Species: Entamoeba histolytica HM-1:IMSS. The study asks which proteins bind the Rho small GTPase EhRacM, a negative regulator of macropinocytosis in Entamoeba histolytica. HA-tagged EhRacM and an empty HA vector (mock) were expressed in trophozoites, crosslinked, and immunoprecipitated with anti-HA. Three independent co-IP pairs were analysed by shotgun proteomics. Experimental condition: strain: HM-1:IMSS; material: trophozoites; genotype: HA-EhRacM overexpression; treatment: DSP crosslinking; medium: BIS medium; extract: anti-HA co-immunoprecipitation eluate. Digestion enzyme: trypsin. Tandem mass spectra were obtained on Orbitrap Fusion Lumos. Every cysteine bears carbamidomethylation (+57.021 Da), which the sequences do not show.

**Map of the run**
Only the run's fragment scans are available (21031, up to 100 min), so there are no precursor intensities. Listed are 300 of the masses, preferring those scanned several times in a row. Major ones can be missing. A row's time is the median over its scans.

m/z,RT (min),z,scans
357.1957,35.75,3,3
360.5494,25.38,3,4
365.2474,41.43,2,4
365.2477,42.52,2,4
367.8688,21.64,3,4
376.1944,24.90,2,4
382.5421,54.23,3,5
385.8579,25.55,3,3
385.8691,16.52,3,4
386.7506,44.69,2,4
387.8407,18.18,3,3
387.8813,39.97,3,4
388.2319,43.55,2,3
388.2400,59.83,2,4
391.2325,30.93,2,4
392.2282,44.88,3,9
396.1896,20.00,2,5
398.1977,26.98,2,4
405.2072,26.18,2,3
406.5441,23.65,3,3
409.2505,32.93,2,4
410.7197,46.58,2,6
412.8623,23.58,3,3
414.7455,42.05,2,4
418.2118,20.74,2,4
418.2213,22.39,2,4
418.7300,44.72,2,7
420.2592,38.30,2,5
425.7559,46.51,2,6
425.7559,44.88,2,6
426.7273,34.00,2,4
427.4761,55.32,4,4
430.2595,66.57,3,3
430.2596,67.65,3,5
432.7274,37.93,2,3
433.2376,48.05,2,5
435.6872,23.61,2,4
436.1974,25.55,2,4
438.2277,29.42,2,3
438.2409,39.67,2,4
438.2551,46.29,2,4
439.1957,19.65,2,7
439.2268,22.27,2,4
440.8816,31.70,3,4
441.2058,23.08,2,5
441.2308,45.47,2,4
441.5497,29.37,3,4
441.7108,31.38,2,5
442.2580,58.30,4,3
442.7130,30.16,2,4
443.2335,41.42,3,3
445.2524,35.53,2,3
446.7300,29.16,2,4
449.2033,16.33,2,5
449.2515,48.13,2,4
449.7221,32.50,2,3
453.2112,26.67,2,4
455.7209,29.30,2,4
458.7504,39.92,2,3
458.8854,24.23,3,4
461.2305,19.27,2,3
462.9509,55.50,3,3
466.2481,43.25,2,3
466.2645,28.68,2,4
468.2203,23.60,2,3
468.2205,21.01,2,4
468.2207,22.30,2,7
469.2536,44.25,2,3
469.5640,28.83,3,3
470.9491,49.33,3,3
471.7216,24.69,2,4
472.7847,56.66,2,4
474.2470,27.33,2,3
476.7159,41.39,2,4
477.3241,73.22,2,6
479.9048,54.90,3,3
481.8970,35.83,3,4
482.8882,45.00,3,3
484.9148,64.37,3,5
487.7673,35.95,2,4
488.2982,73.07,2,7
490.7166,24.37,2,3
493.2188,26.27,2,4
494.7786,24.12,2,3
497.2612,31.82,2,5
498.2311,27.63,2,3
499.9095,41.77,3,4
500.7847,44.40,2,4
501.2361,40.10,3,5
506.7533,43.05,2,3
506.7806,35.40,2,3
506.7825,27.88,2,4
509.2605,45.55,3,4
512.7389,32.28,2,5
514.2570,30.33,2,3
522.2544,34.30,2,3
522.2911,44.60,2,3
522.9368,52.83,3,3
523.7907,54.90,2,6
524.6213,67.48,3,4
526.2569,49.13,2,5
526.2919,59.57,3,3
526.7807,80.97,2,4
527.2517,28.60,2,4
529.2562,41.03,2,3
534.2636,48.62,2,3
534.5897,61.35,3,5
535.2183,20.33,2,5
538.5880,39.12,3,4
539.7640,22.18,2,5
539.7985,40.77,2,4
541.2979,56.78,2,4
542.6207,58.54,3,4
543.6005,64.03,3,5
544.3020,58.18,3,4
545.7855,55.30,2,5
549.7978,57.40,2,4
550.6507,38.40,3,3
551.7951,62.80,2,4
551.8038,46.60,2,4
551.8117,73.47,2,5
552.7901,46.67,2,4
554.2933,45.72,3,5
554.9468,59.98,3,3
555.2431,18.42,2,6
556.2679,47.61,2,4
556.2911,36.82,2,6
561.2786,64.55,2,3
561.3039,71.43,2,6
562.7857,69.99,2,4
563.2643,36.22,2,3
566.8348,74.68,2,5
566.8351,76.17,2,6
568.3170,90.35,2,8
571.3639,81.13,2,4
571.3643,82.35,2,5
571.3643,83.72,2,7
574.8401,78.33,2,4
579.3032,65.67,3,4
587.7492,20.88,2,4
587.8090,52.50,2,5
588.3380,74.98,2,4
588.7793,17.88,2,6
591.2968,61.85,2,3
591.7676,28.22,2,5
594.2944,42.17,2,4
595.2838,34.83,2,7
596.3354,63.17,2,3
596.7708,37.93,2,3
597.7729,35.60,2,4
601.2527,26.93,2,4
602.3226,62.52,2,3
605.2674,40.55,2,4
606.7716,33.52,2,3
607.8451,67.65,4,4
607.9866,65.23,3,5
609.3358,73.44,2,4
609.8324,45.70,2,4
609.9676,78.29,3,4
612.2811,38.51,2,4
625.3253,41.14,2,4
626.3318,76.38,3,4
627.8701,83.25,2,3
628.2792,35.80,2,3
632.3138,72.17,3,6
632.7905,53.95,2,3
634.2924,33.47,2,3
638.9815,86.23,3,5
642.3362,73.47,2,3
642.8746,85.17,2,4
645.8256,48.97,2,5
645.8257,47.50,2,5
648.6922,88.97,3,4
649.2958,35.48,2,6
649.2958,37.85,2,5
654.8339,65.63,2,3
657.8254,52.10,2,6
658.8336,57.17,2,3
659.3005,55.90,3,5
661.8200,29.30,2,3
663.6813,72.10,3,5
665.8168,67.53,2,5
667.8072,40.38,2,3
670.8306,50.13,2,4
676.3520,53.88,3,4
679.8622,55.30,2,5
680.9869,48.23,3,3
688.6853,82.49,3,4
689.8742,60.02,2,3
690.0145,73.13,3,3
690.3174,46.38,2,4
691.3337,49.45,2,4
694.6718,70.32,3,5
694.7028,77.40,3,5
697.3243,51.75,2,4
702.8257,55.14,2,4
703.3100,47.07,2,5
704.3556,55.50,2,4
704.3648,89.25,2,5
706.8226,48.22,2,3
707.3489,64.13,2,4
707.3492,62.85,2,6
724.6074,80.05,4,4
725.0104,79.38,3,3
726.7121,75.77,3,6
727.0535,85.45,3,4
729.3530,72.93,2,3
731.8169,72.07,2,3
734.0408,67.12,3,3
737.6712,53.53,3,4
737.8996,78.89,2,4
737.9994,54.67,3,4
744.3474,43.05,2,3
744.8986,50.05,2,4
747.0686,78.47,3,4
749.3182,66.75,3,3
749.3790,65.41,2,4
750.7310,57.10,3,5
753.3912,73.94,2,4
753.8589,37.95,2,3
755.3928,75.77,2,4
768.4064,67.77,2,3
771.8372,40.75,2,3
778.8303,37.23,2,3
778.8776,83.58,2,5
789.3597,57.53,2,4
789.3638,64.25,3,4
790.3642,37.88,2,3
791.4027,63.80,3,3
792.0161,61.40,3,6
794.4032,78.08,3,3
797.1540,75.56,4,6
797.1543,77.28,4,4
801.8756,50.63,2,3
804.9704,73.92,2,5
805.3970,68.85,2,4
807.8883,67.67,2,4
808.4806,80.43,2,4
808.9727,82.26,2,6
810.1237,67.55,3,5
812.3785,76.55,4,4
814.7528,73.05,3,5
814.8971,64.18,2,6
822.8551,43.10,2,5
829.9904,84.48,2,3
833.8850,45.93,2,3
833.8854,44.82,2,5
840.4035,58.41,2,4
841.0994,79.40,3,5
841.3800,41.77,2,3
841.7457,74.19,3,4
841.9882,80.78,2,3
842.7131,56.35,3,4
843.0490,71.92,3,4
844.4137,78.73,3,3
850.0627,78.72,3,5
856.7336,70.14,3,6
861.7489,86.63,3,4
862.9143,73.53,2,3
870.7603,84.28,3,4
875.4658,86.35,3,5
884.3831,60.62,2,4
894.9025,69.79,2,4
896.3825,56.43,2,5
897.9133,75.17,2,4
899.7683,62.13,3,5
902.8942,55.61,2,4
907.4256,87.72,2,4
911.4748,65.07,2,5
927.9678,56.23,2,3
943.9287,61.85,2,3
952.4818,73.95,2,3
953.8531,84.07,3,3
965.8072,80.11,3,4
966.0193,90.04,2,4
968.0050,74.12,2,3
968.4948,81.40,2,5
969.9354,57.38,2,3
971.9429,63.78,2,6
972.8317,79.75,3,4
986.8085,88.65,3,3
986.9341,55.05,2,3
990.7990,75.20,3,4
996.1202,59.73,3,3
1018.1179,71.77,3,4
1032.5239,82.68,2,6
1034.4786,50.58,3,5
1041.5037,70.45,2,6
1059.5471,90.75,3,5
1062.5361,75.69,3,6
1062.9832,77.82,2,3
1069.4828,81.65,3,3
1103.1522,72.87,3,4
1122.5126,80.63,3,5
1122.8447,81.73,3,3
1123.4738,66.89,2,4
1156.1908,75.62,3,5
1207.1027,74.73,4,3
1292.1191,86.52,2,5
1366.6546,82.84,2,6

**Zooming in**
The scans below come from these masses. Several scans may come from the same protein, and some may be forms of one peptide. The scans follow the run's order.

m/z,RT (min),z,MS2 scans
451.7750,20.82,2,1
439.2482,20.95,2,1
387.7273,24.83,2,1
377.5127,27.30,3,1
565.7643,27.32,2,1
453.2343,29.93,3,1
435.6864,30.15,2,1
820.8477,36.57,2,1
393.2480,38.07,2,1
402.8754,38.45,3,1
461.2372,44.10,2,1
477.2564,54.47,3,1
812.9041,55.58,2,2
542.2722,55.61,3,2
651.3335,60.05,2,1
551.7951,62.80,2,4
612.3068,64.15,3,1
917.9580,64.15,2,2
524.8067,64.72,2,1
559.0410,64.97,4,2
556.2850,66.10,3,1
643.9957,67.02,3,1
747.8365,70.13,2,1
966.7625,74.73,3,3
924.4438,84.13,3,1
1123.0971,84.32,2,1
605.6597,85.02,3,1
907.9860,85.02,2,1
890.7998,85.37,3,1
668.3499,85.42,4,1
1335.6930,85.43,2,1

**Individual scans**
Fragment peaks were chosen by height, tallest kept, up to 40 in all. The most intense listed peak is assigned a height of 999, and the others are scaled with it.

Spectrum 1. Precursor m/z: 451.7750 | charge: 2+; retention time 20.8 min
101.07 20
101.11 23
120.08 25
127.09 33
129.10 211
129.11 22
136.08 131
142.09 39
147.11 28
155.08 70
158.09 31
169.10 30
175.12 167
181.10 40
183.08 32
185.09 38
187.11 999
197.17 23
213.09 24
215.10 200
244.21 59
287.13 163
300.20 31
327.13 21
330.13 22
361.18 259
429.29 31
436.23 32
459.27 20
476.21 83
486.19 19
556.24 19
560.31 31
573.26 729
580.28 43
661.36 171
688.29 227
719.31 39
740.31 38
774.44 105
Leading candidate: KLTTGVGAR
Est. probability: 0.90
Matched peaks: 661.36 y7+ | 175.12 y1+ | 774.44 y8+ | 560.31 y6+ | 158.09 y1-NH3+ | 101.11 a1+ | 459.27 y5+
Likely also present: DVDPDGER, charge 2, m/z 451.70; its peaks: 215.10 b2+ | 330.13 b3+ | 361.18 y3+ | 476.21 y4+ | 573.26 y5+ | 688.29 y6+

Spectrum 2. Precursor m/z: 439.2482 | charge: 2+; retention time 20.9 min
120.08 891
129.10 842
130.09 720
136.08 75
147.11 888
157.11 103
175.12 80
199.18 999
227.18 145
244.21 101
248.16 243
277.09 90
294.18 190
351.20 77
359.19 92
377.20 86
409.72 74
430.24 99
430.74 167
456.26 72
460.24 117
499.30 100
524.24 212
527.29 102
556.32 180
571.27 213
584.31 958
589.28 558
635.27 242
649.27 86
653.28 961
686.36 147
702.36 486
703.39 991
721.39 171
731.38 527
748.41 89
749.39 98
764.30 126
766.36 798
Leading candidate: RPTTAGFK
Est. probability: 0.99
Matched peaks: 703.39 a7+ | 584.31 b6+ | 120.08 imm(F) | 147.11 y1+ | 129.10 y1-H2O+ | 130.09 y1-NH3+ | 731.38 b7+ | 294.18 y2+ | 556.32 a6+ | 721.39 y7+ | 430.74 precursor-NH3++ | 527.29 b5+ | 499.30 a5+ | 430.24 precursor-H2O++ | 351.20 y3+ | 456.26 b4+
Likely also present: IIEM(+15.99)ETK, charge 2, m/z 440.23; its peaks: 227.18 b2+ | 248.16 y2+ | 377.20 y3+ | 524.24 y4+ | 653.28 y5+ | 766.36 y6+

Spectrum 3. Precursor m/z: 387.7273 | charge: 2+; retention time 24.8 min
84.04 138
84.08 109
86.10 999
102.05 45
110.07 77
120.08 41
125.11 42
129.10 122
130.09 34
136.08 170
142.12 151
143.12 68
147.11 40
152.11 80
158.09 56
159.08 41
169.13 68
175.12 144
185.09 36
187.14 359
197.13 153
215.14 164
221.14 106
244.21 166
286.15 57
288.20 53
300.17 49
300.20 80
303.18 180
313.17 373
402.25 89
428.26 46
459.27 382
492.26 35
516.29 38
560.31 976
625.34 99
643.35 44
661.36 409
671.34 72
Relative to scan 1, the neutral mass is about 128.10 Da lighter. The peaks in common include scan 1's y1+, y5+, y6+ and y7+.
Leading candidate: LTTGVGAR
Est. probability: 0.99
Matched peaks: 86.10 imm(L/I) | 560.31 y6+ | 661.36 y7+ | 459.27 y5+ | 187.14 a2+ | 303.18 y3+ | 215.14 b2+ | 197.13 b2-H2O+ | 175.12 y1+ | 402.25 y4+ | 286.15 y3-NH3+ | 158.09 y1-NH3+ | 643.35 y7-H2O+ | 159.08 internal TG

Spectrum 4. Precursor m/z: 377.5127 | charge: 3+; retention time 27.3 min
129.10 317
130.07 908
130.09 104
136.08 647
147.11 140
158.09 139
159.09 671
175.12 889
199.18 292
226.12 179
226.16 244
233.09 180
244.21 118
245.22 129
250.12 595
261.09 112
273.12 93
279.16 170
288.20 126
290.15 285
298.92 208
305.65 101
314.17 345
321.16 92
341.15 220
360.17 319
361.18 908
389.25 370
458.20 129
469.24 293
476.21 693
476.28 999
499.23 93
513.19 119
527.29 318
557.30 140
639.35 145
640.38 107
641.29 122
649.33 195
Leading candidate: KPQDWDADR
Est. probability: 0.99
Matched peaks: 361.18 y3+ | 175.12 y1+ | 476.21 y4+ | 159.09 imm(W) | 469.24 b4+ | 290.15 y2+ | 226.16 b2+ | 341.15 internal PQD | 226.12 b4-H2O++ | 158.09 y1-NH3+ | 458.20 y4-H2O+ | 273.12 y2-NH3+

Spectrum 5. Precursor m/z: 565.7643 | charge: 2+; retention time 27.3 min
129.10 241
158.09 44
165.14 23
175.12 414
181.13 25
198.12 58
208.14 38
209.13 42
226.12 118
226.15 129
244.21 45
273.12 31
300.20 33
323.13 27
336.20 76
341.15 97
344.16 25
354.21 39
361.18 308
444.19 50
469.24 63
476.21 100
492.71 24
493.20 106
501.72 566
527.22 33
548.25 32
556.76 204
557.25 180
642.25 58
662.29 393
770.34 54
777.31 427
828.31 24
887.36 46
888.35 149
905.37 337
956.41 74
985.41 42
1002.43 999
Same neutral mass as scan 4, in a different charge state and at about the same time. Shared peaks include that scan's b2+, b4+, y1+, y3+ and y4+.
Leading candidate: KPQDWDADR
Est. probability: 0.99
Matched peaks: 1002.43 y8+ | 501.72 y8++ | 777.31 y6+ | 175.12 y1+ | 662.29 y5+ | 905.37 y7+ | 361.18 y3+ | 556.76 precursor-H2O++ | 557.25 precursor-NH3++ | 888.35 y7-NH3+ | 226.15 b2+ | 226.12 b4-H2O++ | 493.20 y8-NH3++ | 476.21 y4+ | 341.15 internal PQD | 336.20 b3-H2O+ | 956.41 b8+ | 469.24 b4+ | 642.25 internal PQDWD | 770.34 b6+ | 444.19 y7-H2O++ | 887.36 y7-H2O+ | 158.09 y1-NH3+ | 985.41 y8-NH3+ | 209.13 b2-NH3+ | 354.21 b3+ | 208.14 b2-H2O+ | 527.22 internal PQDW | 273.12 y2-NH3+ | 323.13 y5-NH3++ | 344.16 y3-NH3+ | 492.71 y8-H2O++

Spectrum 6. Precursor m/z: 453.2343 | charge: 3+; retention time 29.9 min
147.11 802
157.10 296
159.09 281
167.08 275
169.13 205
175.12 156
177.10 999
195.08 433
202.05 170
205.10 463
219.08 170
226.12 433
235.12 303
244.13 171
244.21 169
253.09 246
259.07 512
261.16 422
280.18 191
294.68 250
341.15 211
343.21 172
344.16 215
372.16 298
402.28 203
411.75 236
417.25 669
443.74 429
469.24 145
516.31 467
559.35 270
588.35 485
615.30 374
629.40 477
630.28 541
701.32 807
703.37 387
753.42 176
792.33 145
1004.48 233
Relative to scan 4, the neutral mass is about 227.16 Da heavier. Recurring here: that scan's b4+. Shifted by that mass: that scan's y1+ to 402.28 (y3+ here), y3+ to 588.35 (y5+ here), y4+ to 703.37 (y6+ here).
Leading candidate: KPQDWDADRVK
Est. probability: 0.99
Matched peaks: 147.11 y1+ | 588.35 y5+ | 226.12 b4-H2O++ | 703.37 y6+ | 615.30 y10++ | 159.09 imm(W) | 294.68 y5++ | 1004.48 y8+ | 341.15 internal PQD | 402.28 y3+ | 469.24 b4+

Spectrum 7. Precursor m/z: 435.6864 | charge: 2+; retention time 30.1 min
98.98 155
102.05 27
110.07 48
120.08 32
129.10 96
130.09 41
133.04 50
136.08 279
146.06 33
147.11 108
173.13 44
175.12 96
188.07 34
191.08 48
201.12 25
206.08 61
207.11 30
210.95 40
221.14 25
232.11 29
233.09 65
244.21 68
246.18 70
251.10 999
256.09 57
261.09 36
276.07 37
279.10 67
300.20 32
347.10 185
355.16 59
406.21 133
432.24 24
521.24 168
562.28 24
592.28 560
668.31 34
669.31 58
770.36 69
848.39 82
Leading candidate: DYADCVK
Est. probability: 0.99
Matched peaks: 251.10 a2+ | 592.28 y5+ | 136.08 imm(Y) | 347.10 internal ADC | 521.24 y4+ | 406.21 y3+ | 147.11 y1+ | 129.10 y1-H2O+ | 246.18 y2+ | 279.10 b2+ | 133.04 imm(C(cam)) | 130.09 y1-NH3+ | 276.07 internal DC | 261.09 b2-H2O+

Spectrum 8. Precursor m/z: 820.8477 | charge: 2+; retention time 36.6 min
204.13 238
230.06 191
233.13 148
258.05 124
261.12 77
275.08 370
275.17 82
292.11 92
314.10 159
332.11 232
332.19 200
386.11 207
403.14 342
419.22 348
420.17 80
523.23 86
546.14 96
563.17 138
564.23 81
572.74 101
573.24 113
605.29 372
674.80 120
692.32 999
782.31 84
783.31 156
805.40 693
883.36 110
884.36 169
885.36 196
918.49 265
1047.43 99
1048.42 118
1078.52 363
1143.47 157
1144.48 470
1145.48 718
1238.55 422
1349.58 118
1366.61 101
Leading candidate: CNQCCIISGESGAGK
Est. probability: 0.99
Matched peaks: 692.32 y8+ | 805.40 y9+ | 1238.55 y12+ | 605.29 y7+ | 275.08 b2+ | 1078.52 y11+ | 419.22 y5+ | 403.14 b3+ | 918.49 y10+ | 204.13 y2+ | 386.11 b3-NH3+ | 332.19 y4+ | 563.17 b4+ | 258.05 b2-NH3+ | 674.80 y13-H2O++ | 1349.58 y13-NH3+ | 1366.61 y13+ | 546.14 b4-NH3+ | 275.17 y3+
Likely also present: ESDYPYTGSDSTCR, charge 2, m/z 819.32; its peaks: 332.11 b3+ | 523.23 y4+ | 782.31 y7+ | 883.36 y8+ | 1143.47 y10+

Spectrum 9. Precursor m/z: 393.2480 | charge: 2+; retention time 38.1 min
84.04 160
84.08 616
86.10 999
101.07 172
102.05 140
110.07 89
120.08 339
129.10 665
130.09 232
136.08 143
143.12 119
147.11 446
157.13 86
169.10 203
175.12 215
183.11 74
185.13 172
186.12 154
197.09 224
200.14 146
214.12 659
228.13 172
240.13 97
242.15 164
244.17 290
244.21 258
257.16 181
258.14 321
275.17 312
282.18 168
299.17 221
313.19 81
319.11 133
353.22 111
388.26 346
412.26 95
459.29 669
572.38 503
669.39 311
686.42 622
Leading candidate: VNIALQK
Est. probability: 0.99
Matched peaks: 86.10 imm(L/I) | 459.29 y4+ | 129.10 y1-H2O+ | 214.12 b2+ | 686.42 y6+ | 84.08 imm(K-NH3) | 572.38 y5+ | 147.11 y1+ | 388.26 y3+ | 258.14 y2-NH3+ | 275.17 y2+ | 669.39 y6-NH3+ | 130.09 y1-NH3+ | 197.09 b2-NH3+ | 299.17 internal NIA | 257.16 y2-H2O+ | 185.13 internal IA | 228.13 internal NI | 101.07 imm(Q) | 242.15 internal LQ | 84.04 imm(Q-NH3) | 186.12 a2+ | 200.14 internal NI-CO | 412.26 internal NIAL | 157.13 internal IA-CO | 313.19 internal ALQ

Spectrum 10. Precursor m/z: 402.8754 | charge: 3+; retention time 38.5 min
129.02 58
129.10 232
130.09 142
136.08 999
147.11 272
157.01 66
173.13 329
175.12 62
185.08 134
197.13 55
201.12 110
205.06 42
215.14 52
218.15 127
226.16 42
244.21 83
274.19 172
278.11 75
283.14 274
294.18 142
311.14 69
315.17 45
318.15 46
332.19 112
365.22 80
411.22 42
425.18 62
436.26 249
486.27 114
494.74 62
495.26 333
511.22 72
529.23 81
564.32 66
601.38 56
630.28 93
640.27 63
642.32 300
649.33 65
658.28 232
Leading candidate: ERENEIAAFK
Est. probability: 0.99
Matched peaks: 147.11 y1+ | 436.26 y4+ | 129.10 y1-H2O+ | 658.28 b5+ | 294.18 y2+ | 130.09 y1-NH3+ | 630.28 a5+ | 529.23 b4+ | 365.22 y3+ | 511.22 b4-H2O+ | 640.27 b5-H2O+

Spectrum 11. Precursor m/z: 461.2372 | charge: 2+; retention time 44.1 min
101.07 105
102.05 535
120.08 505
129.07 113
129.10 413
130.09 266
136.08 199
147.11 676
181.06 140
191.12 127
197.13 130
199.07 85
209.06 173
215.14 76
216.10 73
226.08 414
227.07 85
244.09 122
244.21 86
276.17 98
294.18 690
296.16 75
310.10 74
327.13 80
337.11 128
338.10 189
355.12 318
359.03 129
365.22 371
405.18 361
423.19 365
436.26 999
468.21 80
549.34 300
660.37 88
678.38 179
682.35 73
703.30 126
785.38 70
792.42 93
Relative to scan 10, the neutral mass is about 285.14 Da lighter. Recurring here: that scan's y1+, y2+, y3+ and y4+. Moved by the same mass: that scan's b4+ to 244.09 (b2+ here).
Leading candidate: ENEIAAFK
Est. probability: 0.99
Matched peaks: 436.26 y4+ | 294.18 y2+ | 147.11 y1+ | 102.05 a1+ | 120.08 imm(F) | 226.08 b2-H2O+ | 129.10 y1-H2O+ | 365.22 y3+ | 355.12 b3-H2O+ | 549.34 y5+ | 130.09 y1-NH3+ | 678.38 y6+ | 244.09 b2+ | 276.17 y2-H2O+ | 792.42 y7+ | 660.37 y6-H2O+ | 227.07 b2-NH3+ | 468.21 b4-H2O+ | 216.10 a2+

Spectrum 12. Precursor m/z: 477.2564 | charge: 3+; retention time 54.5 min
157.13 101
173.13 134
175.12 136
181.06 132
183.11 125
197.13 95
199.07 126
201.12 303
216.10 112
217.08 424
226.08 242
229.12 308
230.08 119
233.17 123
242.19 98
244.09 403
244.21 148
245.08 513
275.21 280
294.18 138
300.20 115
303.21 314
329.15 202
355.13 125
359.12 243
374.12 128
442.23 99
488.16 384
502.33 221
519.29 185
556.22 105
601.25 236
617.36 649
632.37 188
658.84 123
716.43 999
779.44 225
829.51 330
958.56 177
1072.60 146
Leading candidate: IDENEIVDNLKK
Est. probability: 0.99
Matched peaks: 716.43 y6+ | 617.36 y5+ | 245.08 internal DE | 217.08 internal DE-CO | 244.09 internal EN | 488.16 internal DENE | 829.51 y7+ | 229.12 b2+ | 201.12 a2+ | 275.21 y2+ | 359.12 internal DEN | 226.08 internal EN-H2O | 601.25 b5+ | 502.33 y4+ | 329.15 internal VDN | 958.56 y8+ | 1072.60 y9+ | 658.84 y11++ | 230.08 internal DN | 216.10 internal EN-CO | 442.23 internal IVDN | 242.19 internal LK

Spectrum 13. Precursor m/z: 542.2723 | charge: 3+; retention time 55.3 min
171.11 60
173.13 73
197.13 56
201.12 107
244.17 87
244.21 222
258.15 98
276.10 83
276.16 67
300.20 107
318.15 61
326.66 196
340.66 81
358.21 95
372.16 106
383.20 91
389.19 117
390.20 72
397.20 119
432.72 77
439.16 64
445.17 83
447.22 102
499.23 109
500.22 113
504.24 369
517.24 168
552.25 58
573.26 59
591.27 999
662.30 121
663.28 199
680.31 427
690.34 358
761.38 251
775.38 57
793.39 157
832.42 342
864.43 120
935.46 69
Leading candidate: QIM(+15.99)QYIAAVSGGNEK
Est. probability: 0.99
Matched peaks: 591.27 y6+ | 680.31 b5+ | 504.24 y5+ | 690.34 y7+ | 832.42 y9+ | 761.38 y8+ | 663.28 b5-NH3+ | 517.24 b4+ | 793.39 b6+ | 662.30 b5-H2O+ | 864.43 b7+ | 389.19 b3+ | 500.22 b4-NH3+ | 499.23 b4-H2O+ | 372.16 b3-NH3+ | 447.22 y4+ | 258.15 y2-H2O+ | 276.10 internal M(+15.99)Q | 390.20 y3+ | 935.46 b8+ | 276.16 y2+ | 439.16 internal M(+15.99)QY | 171.11 internal AV | 573.26 y6-H2O+ | 552.25 internal IM(+15.99)QY | 775.38 b6-H2O+

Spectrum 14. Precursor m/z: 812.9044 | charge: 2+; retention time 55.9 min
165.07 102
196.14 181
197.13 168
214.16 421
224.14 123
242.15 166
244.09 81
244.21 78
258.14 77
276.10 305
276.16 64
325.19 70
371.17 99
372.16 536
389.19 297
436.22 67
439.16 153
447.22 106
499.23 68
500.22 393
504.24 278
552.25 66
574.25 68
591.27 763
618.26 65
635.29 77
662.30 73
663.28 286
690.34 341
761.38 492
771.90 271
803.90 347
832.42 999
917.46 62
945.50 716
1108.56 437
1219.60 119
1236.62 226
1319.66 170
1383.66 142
Same neutral mass as scan 13, in a different charge state. The peaks in common include that scan's b3+, y2+, y4+, y5+, y6+, y7+, y8+ and y9+.
Leading candidate: QIM(+15.99)QYIAAVSGGNEK
Est. probability: 0.99
Matched peaks: 832.42 y9+ | 591.27 y6+ | 945.50 y10+ | 372.16 b3-NH3+ | 761.38 y8+ | 1108.56 y11+ | 214.16 a2+ | 500.22 b4-NH3+ | 803.90 precursor-H2O++ | 690.34 y7+ | 276.10 internal M(+15.99)Q | 389.19 b3+ | 663.28 b5-NH3+ | 504.24 y5+ | 1236.62 y12+ | 1319.66 y13-CH4SO+ | 242.15 b2+ | 439.16 internal M(+15.99)QY | 1383.66 y13+ | 224.14 b2-H2O+ | 1219.60 y12-NH3+ | 447.22 y4+ | 371.17 b3-H2O+ | 244.09 internal NE | 258.14 y2-H2O+ | 662.30 b5-H2O+ | 325.19 b3-CH4SO+ | 499.23 b4-H2O+ | 574.25 y6-NH3+ | 552.25 internal IM(+15.99)QY | 276.16 y2+ | 917.46 b8-H2O+

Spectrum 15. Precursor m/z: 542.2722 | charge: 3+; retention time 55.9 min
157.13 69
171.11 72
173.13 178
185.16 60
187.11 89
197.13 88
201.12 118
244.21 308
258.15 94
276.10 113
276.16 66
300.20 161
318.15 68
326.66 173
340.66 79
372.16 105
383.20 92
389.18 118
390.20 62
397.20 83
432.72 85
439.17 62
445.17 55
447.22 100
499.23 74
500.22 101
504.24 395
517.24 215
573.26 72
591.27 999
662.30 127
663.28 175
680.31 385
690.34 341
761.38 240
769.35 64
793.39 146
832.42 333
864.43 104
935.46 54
The same precursor as scan 13. Shared peaks include scan 13's y2+, y3+, y4+, y5+, y6+, y7+, y8+ and y9+.
Leading candidate: QIM(+15.99)QYIAAVSGGNEK
Est. probability: 0.99
Matched peaks: 591.27 y6+ | 504.24 y5+ | 680.31 b5+ | 690.34 y7+ | 832.42 y9+ | 761.38 y8+ | 517.24 b4+ | 663.28 b5-NH3+ | 793.39 b6+ | 662.30 b5-H2O+ | 389.18 b3+ | 276.10 internal M(+15.99)Q | 372.16 b3-NH3+ | 864.43 b7+ | 500.22 b4-NH3+ | 447.22 y4+ | 258.15 y2-H2O+ | 187.11 internal VS | 499.23 b4-H2O+ | 171.11 internal AV | 573.26 y6-H2O+ | 276.16 y2+ | 390.20 y3+ | 439.17 internal M(+15.99)QY | 935.46 b8+

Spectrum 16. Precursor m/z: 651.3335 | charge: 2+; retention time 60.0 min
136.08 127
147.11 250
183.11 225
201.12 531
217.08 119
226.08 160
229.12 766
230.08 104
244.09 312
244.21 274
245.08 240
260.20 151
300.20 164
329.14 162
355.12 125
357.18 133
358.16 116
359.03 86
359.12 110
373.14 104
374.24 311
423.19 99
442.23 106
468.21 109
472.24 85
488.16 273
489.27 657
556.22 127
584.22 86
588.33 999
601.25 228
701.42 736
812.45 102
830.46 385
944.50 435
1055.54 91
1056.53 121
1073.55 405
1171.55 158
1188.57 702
Against scan 12, this peptide measures about 128.09 Da lighter. Recurring here: that scan's b2+ and b5+. Moved by the same mass: that scan's y2+ to 147.11 (y1+ here), y4+ to 374.24 (y3+ here), y5+ to 489.27 (y4+ here), y6+ to 588.33 (y5+ here), y7+ to 701.42 (y6+ here).
Leading candidate: IDENEIVDNLK
Est. probability: 0.99
Matched peaks: 588.33 y5+ | 229.12 b2+ | 701.42 y6+ | 1188.57 y10+ | 489.27 y4+ | 201.12 a2+ | 944.50 y8+ | 1073.55 y9+ | 830.46 y7+ | 244.09 internal EN | 374.24 y3+ | 488.16 internal DENE | 147.11 y1+ | 245.08 internal DE | 601.25 b5+ | 329.14 internal VDN | 226.08 internal EN-H2O | 1171.55 y10-NH3+ | 260.20 y2+ | 357.18 internal NEI | 355.12 internal ENE-H2O | 1056.53 y9-NH3+ | 217.08 internal DE-CO | 358.16 b3+ | 359.12 internal DEN | 442.23 internal IVDN | 230.08 internal DN | 373.14 internal ENE | 812.45 y7-H2O+ | 1055.54 y9-H2O+ | 584.22 b5-NH3+ | 472.24 y4-NH3+

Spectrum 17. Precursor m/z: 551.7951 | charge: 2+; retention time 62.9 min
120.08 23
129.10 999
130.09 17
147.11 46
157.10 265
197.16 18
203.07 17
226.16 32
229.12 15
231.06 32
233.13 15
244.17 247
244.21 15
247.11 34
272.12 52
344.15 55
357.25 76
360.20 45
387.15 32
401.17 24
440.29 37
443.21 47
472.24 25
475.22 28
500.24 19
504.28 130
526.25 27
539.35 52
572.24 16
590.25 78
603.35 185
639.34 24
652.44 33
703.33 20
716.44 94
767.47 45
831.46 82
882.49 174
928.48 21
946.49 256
Leading candidate: GVDDLVM(+15.99)LPK
Est. probability: 0.99
Matched peaks: 129.10 a2+ | 157.10 b2+ | 946.49 y8+ | 244.17 y2+ | 603.35 y5+ | 882.49 y8-CH4SO+ | 504.28 y4+ | 716.44 y6+ | 831.46 y7+ | 357.25 y3+ | 344.15 internal DDL | 272.12 b3+ | 539.35 y5-CH4SO+ | 443.21 internal VDDL | 147.11 y1+ | 360.20 internal LVM(+15.99) | 767.47 y7-CH4SO+ | 440.29 y4-CH4SO+ | 247.11 internal VM(+15.99) | 652.44 y6-CH4SO+ | 226.16 y2-H2O+ | 387.15 b4+ | 231.06 internal DD | 475.22 internal DLVM(+15.99) | 472.24 a5+ | 928.48 y8-H2O+ | 500.24 b5+ | 130.09 y1-NH3+ | 203.07 internal DD-CO | 229.12 internal DL

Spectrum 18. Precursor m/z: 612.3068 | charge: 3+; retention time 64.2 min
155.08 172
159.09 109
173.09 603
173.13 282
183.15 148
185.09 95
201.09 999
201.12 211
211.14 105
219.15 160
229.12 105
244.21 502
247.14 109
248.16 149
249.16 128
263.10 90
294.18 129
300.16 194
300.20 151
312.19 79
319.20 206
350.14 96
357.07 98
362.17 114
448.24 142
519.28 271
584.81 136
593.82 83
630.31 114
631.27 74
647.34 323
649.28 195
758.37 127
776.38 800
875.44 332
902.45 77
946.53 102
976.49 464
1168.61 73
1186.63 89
Leading candidate: AEVFDSPLTVEQAEATK
Est. probability: 0.99
Matched peaks: 201.09 b2+ | 776.38 y7+ | 173.09 a2+ | 976.49 y9+ | 875.44 y8+ | 647.34 y6+ | 173.13 internal TV-CO | 519.28 y5+ | 201.12 internal TV | 319.20 y3+ | 649.28 b6+ | 300.16 b3+ | 219.15 internal VF-CO | 248.16 y2+ | 183.15 internal PL-CO | 448.24 y4+ | 584.81 y11-H2O++ | 294.18 internal PLT-H2O | 758.37 y7-H2O+ | 362.17 internal VFD | 630.31 y6-NH3+ | 247.14 internal VF | 211.14 internal PL | 229.12 internal EV | 350.14 internal FDS | 185.09 internal SP | 263.10 internal FD | 1186.63 y11+ | 593.82 y11++ | 312.19 internal PLT | 631.27 b6-H2O+ | 1168.61 y11-H2O+

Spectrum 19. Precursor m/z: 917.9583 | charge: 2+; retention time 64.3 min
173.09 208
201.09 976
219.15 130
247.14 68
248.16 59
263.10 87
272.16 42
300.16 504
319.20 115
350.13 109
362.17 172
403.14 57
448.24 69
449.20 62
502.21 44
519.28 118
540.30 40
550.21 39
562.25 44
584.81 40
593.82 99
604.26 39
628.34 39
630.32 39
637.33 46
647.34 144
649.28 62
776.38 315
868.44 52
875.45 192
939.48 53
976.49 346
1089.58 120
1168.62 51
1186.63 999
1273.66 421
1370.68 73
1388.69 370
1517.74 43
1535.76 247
Same neutral mass as scan 18, at another charge and at about the same time. The peaks in common include scan 18's y4+, y5+, y6+, y7+, y8+, y9+, y11+ and y11++.
Leading candidate: AEVFDSPLTVEQAEATK
Est. probability: 0.99
Matched peaks: 1186.63 y11+ | 201.09 b2+ | 300.16 b3+ | 1273.66 y12+ | 1388.69 y13+ | 976.49 y9+ | 776.38 y7+ | 1535.76 y14+ | 173.09 a2+ | 875.45 y8+ | 362.17 internal VFD | 647.34 y6+ | 219.15 internal VF-CO | 1089.58 y10+ | 519.28 y5+ | 319.20 y3+ | 350.13 internal FDS | 593.82 y11++ | 263.10 internal FD | 1370.68 y13-H2O+ | 448.24 y4+ | 247.14 internal VF | 449.20 internal VFDS | 649.28 b6+ | 248.16 y2+ | 1168.62 y11-H2O+ | 637.33 y12++ | 562.25 b5+ | 1517.74 y14-H2O+ | 272.16 a3+ | 584.81 y11-H2O++ | 540.30 internal PLTVE

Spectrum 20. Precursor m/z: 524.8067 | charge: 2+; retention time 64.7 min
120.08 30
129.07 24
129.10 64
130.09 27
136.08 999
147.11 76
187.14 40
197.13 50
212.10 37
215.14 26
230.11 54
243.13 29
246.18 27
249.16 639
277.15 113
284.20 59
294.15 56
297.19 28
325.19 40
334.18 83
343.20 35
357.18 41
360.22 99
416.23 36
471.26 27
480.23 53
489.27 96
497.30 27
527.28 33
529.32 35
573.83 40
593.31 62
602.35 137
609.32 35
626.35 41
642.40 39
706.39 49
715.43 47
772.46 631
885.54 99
Leading candidate: YLGLLENVK
Est. probability: 0.99
Matched peaks: 136.08 imm(Y) | 249.16 a2+ | 772.46 y7+ | 602.35 y5+ | 277.15 b2+ | 360.22 y3+ | 885.54 y8+ | 489.27 y4+ | 334.18 b3+ | 147.11 y1+ | 129.10 y1-H2O+ | 284.20 internal LGL | 715.43 y6+ | 357.18 internal LEN | 343.20 y3-NH3+ | 243.13 internal LE | 246.18 y2+ | 130.09 y1-NH3+ | 471.26 y4-H2O+ | 215.14 internal LE-CO
Likely also present: GATLIIWM(+15.99)K, charge 2, m/z 524.80; its peaks: 129.07 b2+ | 230.11 b3+ | 294.15 y2+ | 480.23 y3+ | 593.31 y4+ | 706.39 y5+

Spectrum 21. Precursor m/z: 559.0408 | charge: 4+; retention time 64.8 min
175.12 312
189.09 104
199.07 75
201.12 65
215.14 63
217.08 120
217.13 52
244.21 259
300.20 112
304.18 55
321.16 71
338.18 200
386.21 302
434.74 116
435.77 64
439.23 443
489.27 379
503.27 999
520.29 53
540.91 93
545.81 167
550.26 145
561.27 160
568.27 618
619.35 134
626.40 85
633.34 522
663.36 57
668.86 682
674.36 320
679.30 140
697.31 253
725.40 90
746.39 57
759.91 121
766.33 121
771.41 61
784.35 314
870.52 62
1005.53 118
Leading candidate: FRQELPPHIFALSEETYR
Est. probability: 0.99
Matched peaks: 503.27 b8++ | 668.86 b11++ | 568.27 y4+ | 633.34 b10++ | 439.23 y3+ | 674.36 b5+ | 784.35 y6+ | 175.12 y1+ | 386.21 b6++ | 697.31 y5+ | 338.18 y2+ | 561.27 b4+ | 550.26 y4-H2O+ | 679.30 y5-H2O+ | 766.33 y6-H2O+ | 759.91 b13-H2O++ | 217.08 internal SE | 1005.53 b8+ | 434.74 b7++ | 189.09 internal SE-CO | 725.40 b12++ | 199.07 internal SE-H2O | 321.16 y2-NH3+ | 201.12 internal LS | 771.41 b6+ | 663.36 internal PPHIFA | 304.18 b2+

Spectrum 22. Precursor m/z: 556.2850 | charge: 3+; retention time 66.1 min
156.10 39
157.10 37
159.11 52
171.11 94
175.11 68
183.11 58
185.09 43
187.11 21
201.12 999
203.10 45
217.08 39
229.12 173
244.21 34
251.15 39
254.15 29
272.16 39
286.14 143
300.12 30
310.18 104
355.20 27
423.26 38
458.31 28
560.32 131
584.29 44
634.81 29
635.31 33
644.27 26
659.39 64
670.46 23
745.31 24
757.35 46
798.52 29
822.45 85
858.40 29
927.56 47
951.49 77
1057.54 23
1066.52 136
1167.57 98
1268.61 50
Leading candidate: DLGLTTDEYVHLYK
Est. probability: 0.99
Matched peaks: 201.12 a2+ | 229.12 b2+ | 286.14 b3+ | 1066.52 y8+ | 560.32 y4+ | 310.18 y2+ | 1167.57 y9+ | 171.11 internal LG | 822.45 y6+ | 951.49 y7+ | 175.11 internal TT-CO | 659.39 y5+ | 1268.61 y10+ | 203.10 internal TT | 584.29 y9++ | 185.09 internal TT-H2O | 217.08 internal TD | 272.16 internal GLT | 251.15 internal HL | 423.26 y3+ | 635.31 y10++ isotope | 254.15 internal GLT-H2O | 634.81 y10++

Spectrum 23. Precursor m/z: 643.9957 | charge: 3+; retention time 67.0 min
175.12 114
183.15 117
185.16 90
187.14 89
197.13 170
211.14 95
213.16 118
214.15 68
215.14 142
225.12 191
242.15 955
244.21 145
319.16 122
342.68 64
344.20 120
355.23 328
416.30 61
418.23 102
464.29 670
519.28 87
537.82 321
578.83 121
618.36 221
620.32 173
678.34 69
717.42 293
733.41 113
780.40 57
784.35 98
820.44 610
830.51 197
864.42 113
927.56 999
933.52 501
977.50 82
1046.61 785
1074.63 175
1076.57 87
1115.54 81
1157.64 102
Leading candidate: QELPPHIFALSEETYR
Est. probability: 0.90
Matched peaks: 175.12 y1+ | 784.35 y6+ | 1115.54 y9+ | 342.68 b6-H2O++ | 780.40 y13++
Likely also present: IQLISITTVGDK, charge 2, m/z 644.38; its peaks: 242.15 b2+ | 319.16 y3+ | 355.23 b3+ | 418.23 y4+ | 519.28 y5+ | 620.32 y6+ | 733.41 y7+ | 820.44 y8+ | 933.52 y9+ | 1046.61 y10+

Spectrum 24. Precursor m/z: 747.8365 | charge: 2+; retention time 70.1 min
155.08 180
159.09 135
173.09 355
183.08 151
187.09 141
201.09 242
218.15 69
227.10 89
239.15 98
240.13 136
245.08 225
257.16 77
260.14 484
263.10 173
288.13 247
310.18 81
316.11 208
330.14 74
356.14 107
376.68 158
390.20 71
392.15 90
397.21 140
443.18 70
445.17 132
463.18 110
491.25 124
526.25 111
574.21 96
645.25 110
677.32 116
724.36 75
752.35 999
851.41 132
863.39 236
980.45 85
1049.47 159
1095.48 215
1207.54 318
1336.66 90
Leading candidate: TWGTWGEWTGDAK
Est. probability: 0.99
Matched peaks: 260.14 a2+ | 1207.54 y11+ | 288.13 b2+ | 863.39 y8+ | 1049.47 y9+ | 159.09 imm(W) | 491.25 y5+ | 677.32 y6+ | 390.20 y4+ | 218.15 y2+
Likely also present: EAFDEAIQKLDEVPEESYK, charge 3, m/z 747.36; its peaks: 201.09 b2+ | 310.18 y2+ | 397.21 y3+ | 463.18 b4+ | 526.25 y4+ | 752.35 y6+ | 851.41 y7+ | 980.45 y8+ | 1095.48 y9+ | 1336.66 y11+

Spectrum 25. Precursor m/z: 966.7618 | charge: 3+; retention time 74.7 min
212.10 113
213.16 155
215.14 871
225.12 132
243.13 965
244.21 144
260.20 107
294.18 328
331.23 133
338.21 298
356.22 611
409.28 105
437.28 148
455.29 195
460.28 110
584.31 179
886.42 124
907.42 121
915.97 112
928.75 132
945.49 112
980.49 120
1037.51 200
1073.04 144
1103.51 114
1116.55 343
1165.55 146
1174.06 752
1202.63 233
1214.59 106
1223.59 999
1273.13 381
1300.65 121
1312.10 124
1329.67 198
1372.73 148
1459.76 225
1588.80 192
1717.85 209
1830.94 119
Leading candidate: NPPGM(+15.99)FSLLDDICATM(+15.99)HAQTEGADFK
Est. probability: 0.60
Matched peaks: 294.18 y2+ | 928.75 y25+++ | 1103.51 y10+ | 212.10 b2+
Likely also present: EILVVDSANELEESGIKEELNEEALK, charge 3, m/z 967.49; its peaks: 243.13 b2+ | 260.20 y2+ | 331.23 y3+ | 356.22 b3+ | 455.29 b4+ | 460.28 y4+ | 945.49 y8+ | 1202.63 y10+ | 1372.73 y12+ | 1459.76 y13+ | 1588.80 y14+ | 1717.85 y15+ | 1830.94 y16+

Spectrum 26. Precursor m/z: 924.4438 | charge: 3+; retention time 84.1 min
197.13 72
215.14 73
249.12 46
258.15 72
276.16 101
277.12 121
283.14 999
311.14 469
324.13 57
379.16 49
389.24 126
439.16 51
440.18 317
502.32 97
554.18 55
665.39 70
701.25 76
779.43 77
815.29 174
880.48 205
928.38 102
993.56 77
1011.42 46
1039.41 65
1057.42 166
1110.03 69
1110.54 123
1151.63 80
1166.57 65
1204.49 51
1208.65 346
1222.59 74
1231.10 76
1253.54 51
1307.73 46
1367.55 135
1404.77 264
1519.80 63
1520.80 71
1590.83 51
Leading candidate: YFEINFDDHADPVGGTITNYLLEK
Est. probability: 0.99
Matched peaks: 283.14 a2+ | 311.14 b2+ | 1208.65 y11+ | 440.18 b3+ | 1404.77 y13+ | 880.48 y7+ | 1367.55 b11+ | 389.24 y3+ | 1110.54 y20++ isotope | 277.12 internal FE | 276.16 y2+ | 502.32 y4+ | 1151.63 y10+ | 779.43 y6+ | 993.56 y8+ | 1231.10 y22++ | 1222.59 y22-NH3++ | 215.14 internal TI | 258.15 y2-H2O+ | 197.13 internal PV | 1520.80 y14+ isotope | 665.39 y5+ | 1110.03 y20++ | 1166.57 y21++ | 1519.80 y14+ | 324.13 internal DHA | 439.16 internal DDHA | 1590.83 y15+ | 379.16 internal TNY | 249.12 internal FE-CO | 1307.73 y12+

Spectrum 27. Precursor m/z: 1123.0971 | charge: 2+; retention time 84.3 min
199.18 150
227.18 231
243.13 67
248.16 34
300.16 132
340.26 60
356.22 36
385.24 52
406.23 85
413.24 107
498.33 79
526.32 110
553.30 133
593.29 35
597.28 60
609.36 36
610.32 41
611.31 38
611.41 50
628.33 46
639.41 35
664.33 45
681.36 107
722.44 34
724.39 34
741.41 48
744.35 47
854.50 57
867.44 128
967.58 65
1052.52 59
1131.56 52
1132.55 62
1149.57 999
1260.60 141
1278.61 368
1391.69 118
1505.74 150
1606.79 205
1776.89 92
Leading candidate: LILEGLTNIEPGQWQFGTTK
Est. probability: 0.99
Matched peaks: 1149.57 y10+ | 1278.61 y11+ | 227.18 b2+ | 1606.79 y14+ | 199.18 a2+ | 1505.74 y13+ | 1260.60 y11-H2O+ | 553.30 y5+ | 300.16 internal LEG | 867.44 y7+ | 1391.69 y12+ | 526.32 b5+ | 413.24 internal ILEG | 681.36 y6+ | 1776.89 y16+ | 406.23 y4+ | 498.33 a5+ | 243.13 internal LE | 967.58 b9+ | 1132.55 y10-NH3+ | 597.28 internal PGQWQ | 340.26 b3+ | 1052.52 y9+ | 854.50 b8+ | 1131.56 y10-H2O+ | 611.41 a6+ | 744.35 internal PGQWQF | 664.33 y6-NH3+ | 356.22 internal ILE | 639.41 b6+ | 248.16 y2+ | 722.44 b7-H2O+

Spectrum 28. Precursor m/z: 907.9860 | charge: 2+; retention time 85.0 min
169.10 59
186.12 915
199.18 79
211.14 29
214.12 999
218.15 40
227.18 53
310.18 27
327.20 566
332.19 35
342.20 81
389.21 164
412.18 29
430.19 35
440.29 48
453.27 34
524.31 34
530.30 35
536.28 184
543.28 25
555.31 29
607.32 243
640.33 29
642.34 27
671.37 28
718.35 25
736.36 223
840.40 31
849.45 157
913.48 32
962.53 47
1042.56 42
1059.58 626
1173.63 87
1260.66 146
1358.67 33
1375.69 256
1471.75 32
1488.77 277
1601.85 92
Leading candidate: NVILDSNPLLEAFGNAK
Est. probability: 0.99
Matched peaks: 214.12 b2+ | 186.12 a2+ | 1059.58 y10+ | 327.20 b3+ | 1488.77 y14+ | 1375.69 y13+ | 607.32 y6+ | 736.36 y7+ | 536.28 y5+ | 389.21 y4+ | 849.45 y8+ | 1260.66 y12+ | 1601.85 y15+ | 1173.63 y11+ | 342.20 internal ILD | 199.18 internal IL-CO | 227.18 internal IL | 440.29 b4+ | 962.53 y9+ | 1042.56 y10-NH3+ | 218.15 y2+ | 430.19 internal LDSN | 530.30 y10++ | 332.19 y3+ | 524.31 internal PLLEA | 453.27 internal PLLE | 1358.67 y13-NH3+ | 1471.75 y14-NH3+ | 211.14 internal PL | 555.31 b5+ | 671.37 internal PLLEAF | 310.18 b3-NH3+ | 642.34 b6+ | 718.35 y7-H2O+

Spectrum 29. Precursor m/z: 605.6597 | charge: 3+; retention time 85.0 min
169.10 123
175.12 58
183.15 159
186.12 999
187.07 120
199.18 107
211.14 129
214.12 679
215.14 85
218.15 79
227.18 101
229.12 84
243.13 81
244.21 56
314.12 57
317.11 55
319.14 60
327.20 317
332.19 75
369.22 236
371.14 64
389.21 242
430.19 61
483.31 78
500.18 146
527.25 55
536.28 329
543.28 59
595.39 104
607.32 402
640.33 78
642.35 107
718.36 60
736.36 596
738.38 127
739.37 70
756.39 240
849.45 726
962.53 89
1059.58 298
The same neutral mass as scan 28, at another charge and at about the same time. Shared peaks include that scan's y3+, y4+, y5+, y6+, y7+, y8+, y9+ and y10+.
Leading candidate: NVILDSNPLLEAFGNAK
Est. probability: 0.99
Matched peaks: 186.12 a2+ | 849.45 y8+ | 214.12 b2+ | 736.36 y7+ | 607.32 y6+ | 536.28 y5+ | 327.20 b3+ | 1059.58 y10+ | 389.21 y4+ | 756.39 b7+ | 183.15 internal PL-CO | 211.14 internal PL | 738.38 b7-H2O+ | 642.35 b6+ | 199.18 internal IL-CO | 227.18 internal IL | 962.53 y9+ | 215.14 internal LE-CO | 229.12 internal LD | 243.13 internal LE | 218.15 y2+ | 332.19 y3+ | 739.37 b7-NH3+ | 430.19 internal LDSN | 319.14 internal FGN | 718.36 y7-H2O+ | 317.11 internal DSN

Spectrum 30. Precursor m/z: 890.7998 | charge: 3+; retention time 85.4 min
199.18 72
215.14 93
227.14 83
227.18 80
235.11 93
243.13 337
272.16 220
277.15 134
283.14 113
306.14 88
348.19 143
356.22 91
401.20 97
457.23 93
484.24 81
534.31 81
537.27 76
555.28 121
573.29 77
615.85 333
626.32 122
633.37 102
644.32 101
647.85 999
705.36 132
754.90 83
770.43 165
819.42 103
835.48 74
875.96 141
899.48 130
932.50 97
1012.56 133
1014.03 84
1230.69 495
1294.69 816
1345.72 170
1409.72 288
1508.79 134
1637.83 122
Leading candidate: SALETAAYLLEVDPGQLEHVM(+15.99)LVR
Est. probability: 0.99
Matched peaks: 647.85 y11++ | 1294.69 y11+ | 1230.69 y11-CH4SO+ | 243.13 internal LE | 615.85 y11-CH4SO++ | 1409.72 y12+ | 272.16 b3+ | 1345.72 y12-CH4SO+ | 770.43 y6+ | 348.19 internal AYL | 875.96 y15++ | 1508.79 y13+ | 277.15 internal YL | 1012.56 y8+ | 705.36 y12++ | 899.48 y7+ | 1637.83 y14+ | 626.32 b7-H2O+ | 555.28 b6-H2O+ | 283.14 internal PGQ | 819.42 y14++ | 633.37 y5+ | 644.32 b7+ | 401.20 b4+ | 932.50 y16++ | 457.23 internal LEVD | 235.11 internal AY | 215.14 internal LE-CO | 356.22 internal LLE | 306.14 internal AAY | 1014.03 y17++ | 754.90 y13++ | 484.24 b5-H2O+ | 534.31 y4+ | 227.18 internal LL | 573.29 b6+ | 835.48 y7-CH4SO+ | 199.18 internal LL-CO

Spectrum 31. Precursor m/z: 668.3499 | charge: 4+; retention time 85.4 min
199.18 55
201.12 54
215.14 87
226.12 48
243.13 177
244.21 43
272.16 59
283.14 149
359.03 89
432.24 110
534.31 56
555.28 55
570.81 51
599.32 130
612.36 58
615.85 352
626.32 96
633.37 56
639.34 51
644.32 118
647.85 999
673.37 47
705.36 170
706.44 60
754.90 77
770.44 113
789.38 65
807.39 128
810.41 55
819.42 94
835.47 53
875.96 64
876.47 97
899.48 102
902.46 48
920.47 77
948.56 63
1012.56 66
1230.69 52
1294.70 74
Same neutral mass as scan 30, at another charge and at about the same time. The peaks in common include that scan's y7+, y8+, y11+, y11++, y12++, y13++, y14++ and y15++.
Leading candidate: SALETAAYLLEVDPGQLEHVM(+15.99)LVR
Est. probability: 0.99
Matched peaks: 647.85 y11++ | 615.85 y11-CH4SO++ | 243.13 internal LE | 705.36 y12++ | 283.14 internal PGQ | 599.32 y10++ | 807.39 b8+ | 644.32 b7+ | 770.44 y6+ | 432.24 y11+++ | 899.48 y7+ | 876.47 y15++ isotope | 626.32 b7-H2O+ | 819.42 y14++ | 215.14 internal LE-CO | 754.90 y13++ | 920.47 b9+ | 1294.70 y11+ | 1012.56 y8+ | 789.38 b8-H2O+ | 875.96 y15++ | 948.56 y8-CH4SO+ | 706.44 y6-CH4SO+ | 272.16 b3+ | 534.31 y4+ | 633.37 y5+ | 810.41 y14-H2O++ | 555.28 b6-H2O+ | 835.47 y7-CH4SO+ | 1230.69 y11-CH4SO+ | 639.34 y11-NH3++ | 570.81 y9++ | 902.46 b9-H2O+ | 673.37 y12-CH4SO++

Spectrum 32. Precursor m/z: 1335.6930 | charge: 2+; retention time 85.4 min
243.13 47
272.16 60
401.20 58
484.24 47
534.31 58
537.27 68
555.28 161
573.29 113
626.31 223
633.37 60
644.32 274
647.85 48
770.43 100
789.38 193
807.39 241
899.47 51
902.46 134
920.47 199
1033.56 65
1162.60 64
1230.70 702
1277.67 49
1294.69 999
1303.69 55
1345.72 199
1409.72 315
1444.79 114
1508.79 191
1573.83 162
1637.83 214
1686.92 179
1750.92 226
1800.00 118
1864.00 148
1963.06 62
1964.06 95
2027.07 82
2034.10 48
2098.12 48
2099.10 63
The same neutral mass as scan 31, in a different charge state and at about the same time. The peaks in common include scan 31's b7+, b8+, b9+, y4+, y5+, y6+, y7+ and y11+.
Leading candidate: SALETAAYLLEVDPGQLEHVM(+15.99)LVR
Est. probability: 0.99
Matched peaks: 1294.69 y11+ | 1230.70 y11-CH4SO+ | 1409.72 y12+ | 644.32 b7+ | 807.39 b8+ | 1750.92 y15+ | 626.31 b7-H2O+ | 1637.83 y14+ | 920.47 b9+ | 1345.72 y12-CH4SO+ | 789.38 b8-H2O+ | 1508.79 y13+ | 1686.92 y15-CH4SO+ | 1573.83 y14-CH4SO+ | 555.28 b6-H2O+ | 1864.00 y16+ | 902.46 b9-H2O+ | 1800.00 y16-CH4SO+ | 1444.79 y13-CH4SO+ | 573.29 b6+ | 770.43 y6+ | 1964.06 y17-CH4SO+ isotope | 2027.07 y17+ | 1033.56 b10+ | 1162.60 b11+ | 1963.06 y17-CH4SO+ | 633.37 y5+ | 272.16 b3+ | 401.20 b4+ | 534.31 y4+ | 1303.69 precursor-CH4SO++ | 899.47 y7+ | 1277.67 y11-NH3+ | 2034.10 y18-CH4SO+ | 243.13 internal LE | 484.24 b5-H2O+

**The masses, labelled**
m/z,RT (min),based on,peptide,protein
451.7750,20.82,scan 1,KLTTGVGAR,Unconventional myosin IB (C4LUC7)
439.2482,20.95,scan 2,RPTTAGFK,Unconventional myosin IB (C4LUC7)
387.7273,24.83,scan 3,LTTGVGAR,Unconventional myosin IB (C4LUC7)
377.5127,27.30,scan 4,KPQDWDADR,Unconventional myosin IB (C4LUC7)
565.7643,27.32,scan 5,KPQDWDADR,Unconventional myosin IB (C4LUC7)
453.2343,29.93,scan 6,KPQDWDADRVK,Unconventional myosin IB (C4LUC7)
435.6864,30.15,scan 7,DYADCVK,Unconventional myosin IB (C4LUC7)
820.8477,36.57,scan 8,CNQCCIISGESGAGK,Unconventional myosin IB (C4LUC7)
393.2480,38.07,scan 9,VNIALQK,Unconventional myosin IB (C4LUC7)
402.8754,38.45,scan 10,ERENEIAAFK,Unconventional myosin IB (C4LUC7)
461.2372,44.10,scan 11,ENEIAAFK,Unconventional myosin IB (C4LUC7)
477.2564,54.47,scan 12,IDENEIVDNLKK,Unconventional myosin IB (C4LUC7)
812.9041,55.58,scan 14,QIM(+15.99)QYIAAVSGGNEK,Unconventional myosin IB (C4LUC7)
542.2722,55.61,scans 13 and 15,QIM(+15.99)QYIAAVSGGNEK,Unconventional myosin IB (C4LUC7)
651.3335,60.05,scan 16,IDENEIVDNLK,Unconventional myosin IB (C4LUC7)
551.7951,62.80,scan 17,GVDDLVM(+15.99)LPK,Unconventional myosin IB (C4LUC7)
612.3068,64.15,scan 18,AEVFDSPLTVEQAEATK,Unconventional myosin IB (C4LUC7)
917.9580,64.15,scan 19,AEVFDSPLTVEQAEATK,Unconventional myosin IB (C4LUC7)
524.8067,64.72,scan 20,YLGLLENVK,Unconventional myosin IB (C4LUC7)
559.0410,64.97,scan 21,FRQELPPHIFALSEETYR,Unconventional myosin IB (C4LUC7)
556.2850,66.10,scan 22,DLGLTTDEYVHLYK,Unconventional myosin IB (C4LUC7)
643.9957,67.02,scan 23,QELPPHIFALSEETYR,Unconventional myosin IB (C4LUC7)
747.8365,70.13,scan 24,TWGTWGEWTGDAK,Unconventional myosin IB (C4LUC7)
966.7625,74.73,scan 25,NPPGM(+15.99)FSLLDDICATM(+15.99)HAQTEGADFK (uncertain),"Unconventional myosin IB (C4LUC7), if the peptide is right"
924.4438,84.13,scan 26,YFEINFDDHADPVGGTITNYLLEK,Unconventional myosin IB (C4LUC7)
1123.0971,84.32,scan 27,LILEGLTNIEPGQWQFGTTK,Unconventional myosin IB (C4LUC7)
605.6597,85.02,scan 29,NVILDSNPLLEAFGNAK,Unconventional myosin IB (C4LUC7)
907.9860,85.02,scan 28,NVILDSNPLLEAFGNAK,Unconventional myosin IB (C4LUC7)
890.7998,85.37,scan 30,SALETAAYLLEVDPGQLEHVM(+15.99)LVR,Unconventional myosin IB (C4LUC7)
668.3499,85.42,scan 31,SALETAAYLLEVDPGQLEHVM(+15.99)LVR,Unconventional myosin IB (C4LUC7)
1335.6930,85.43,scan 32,SALETAAYLLEVDPGQLEHVM(+15.99)LVR,Unconventional myosin IB (C4LUC7)

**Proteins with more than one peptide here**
- Scans 1, 2, 3, 4, 5, 6, 7, 8, 9, 10, 11, 12, 13, 14, 15, 16, 17, 18, 19, 20, 21, 22, 23, 24, 26, 27, 28, 29, 30, 31 and 32: 24 peptides of Unconventional myosin IB (EHI_110810, C4LUC7). These scans cover residues 12-21, 30-51, 74-87, 90-107, 114-128, 134-148, 154-170, 183-206, 264-270, 314-363, 382-388, 574-581, 611-621, 626-634, 660-672 and 677-696 of its 1049 residues. Scan 25 may belong here too.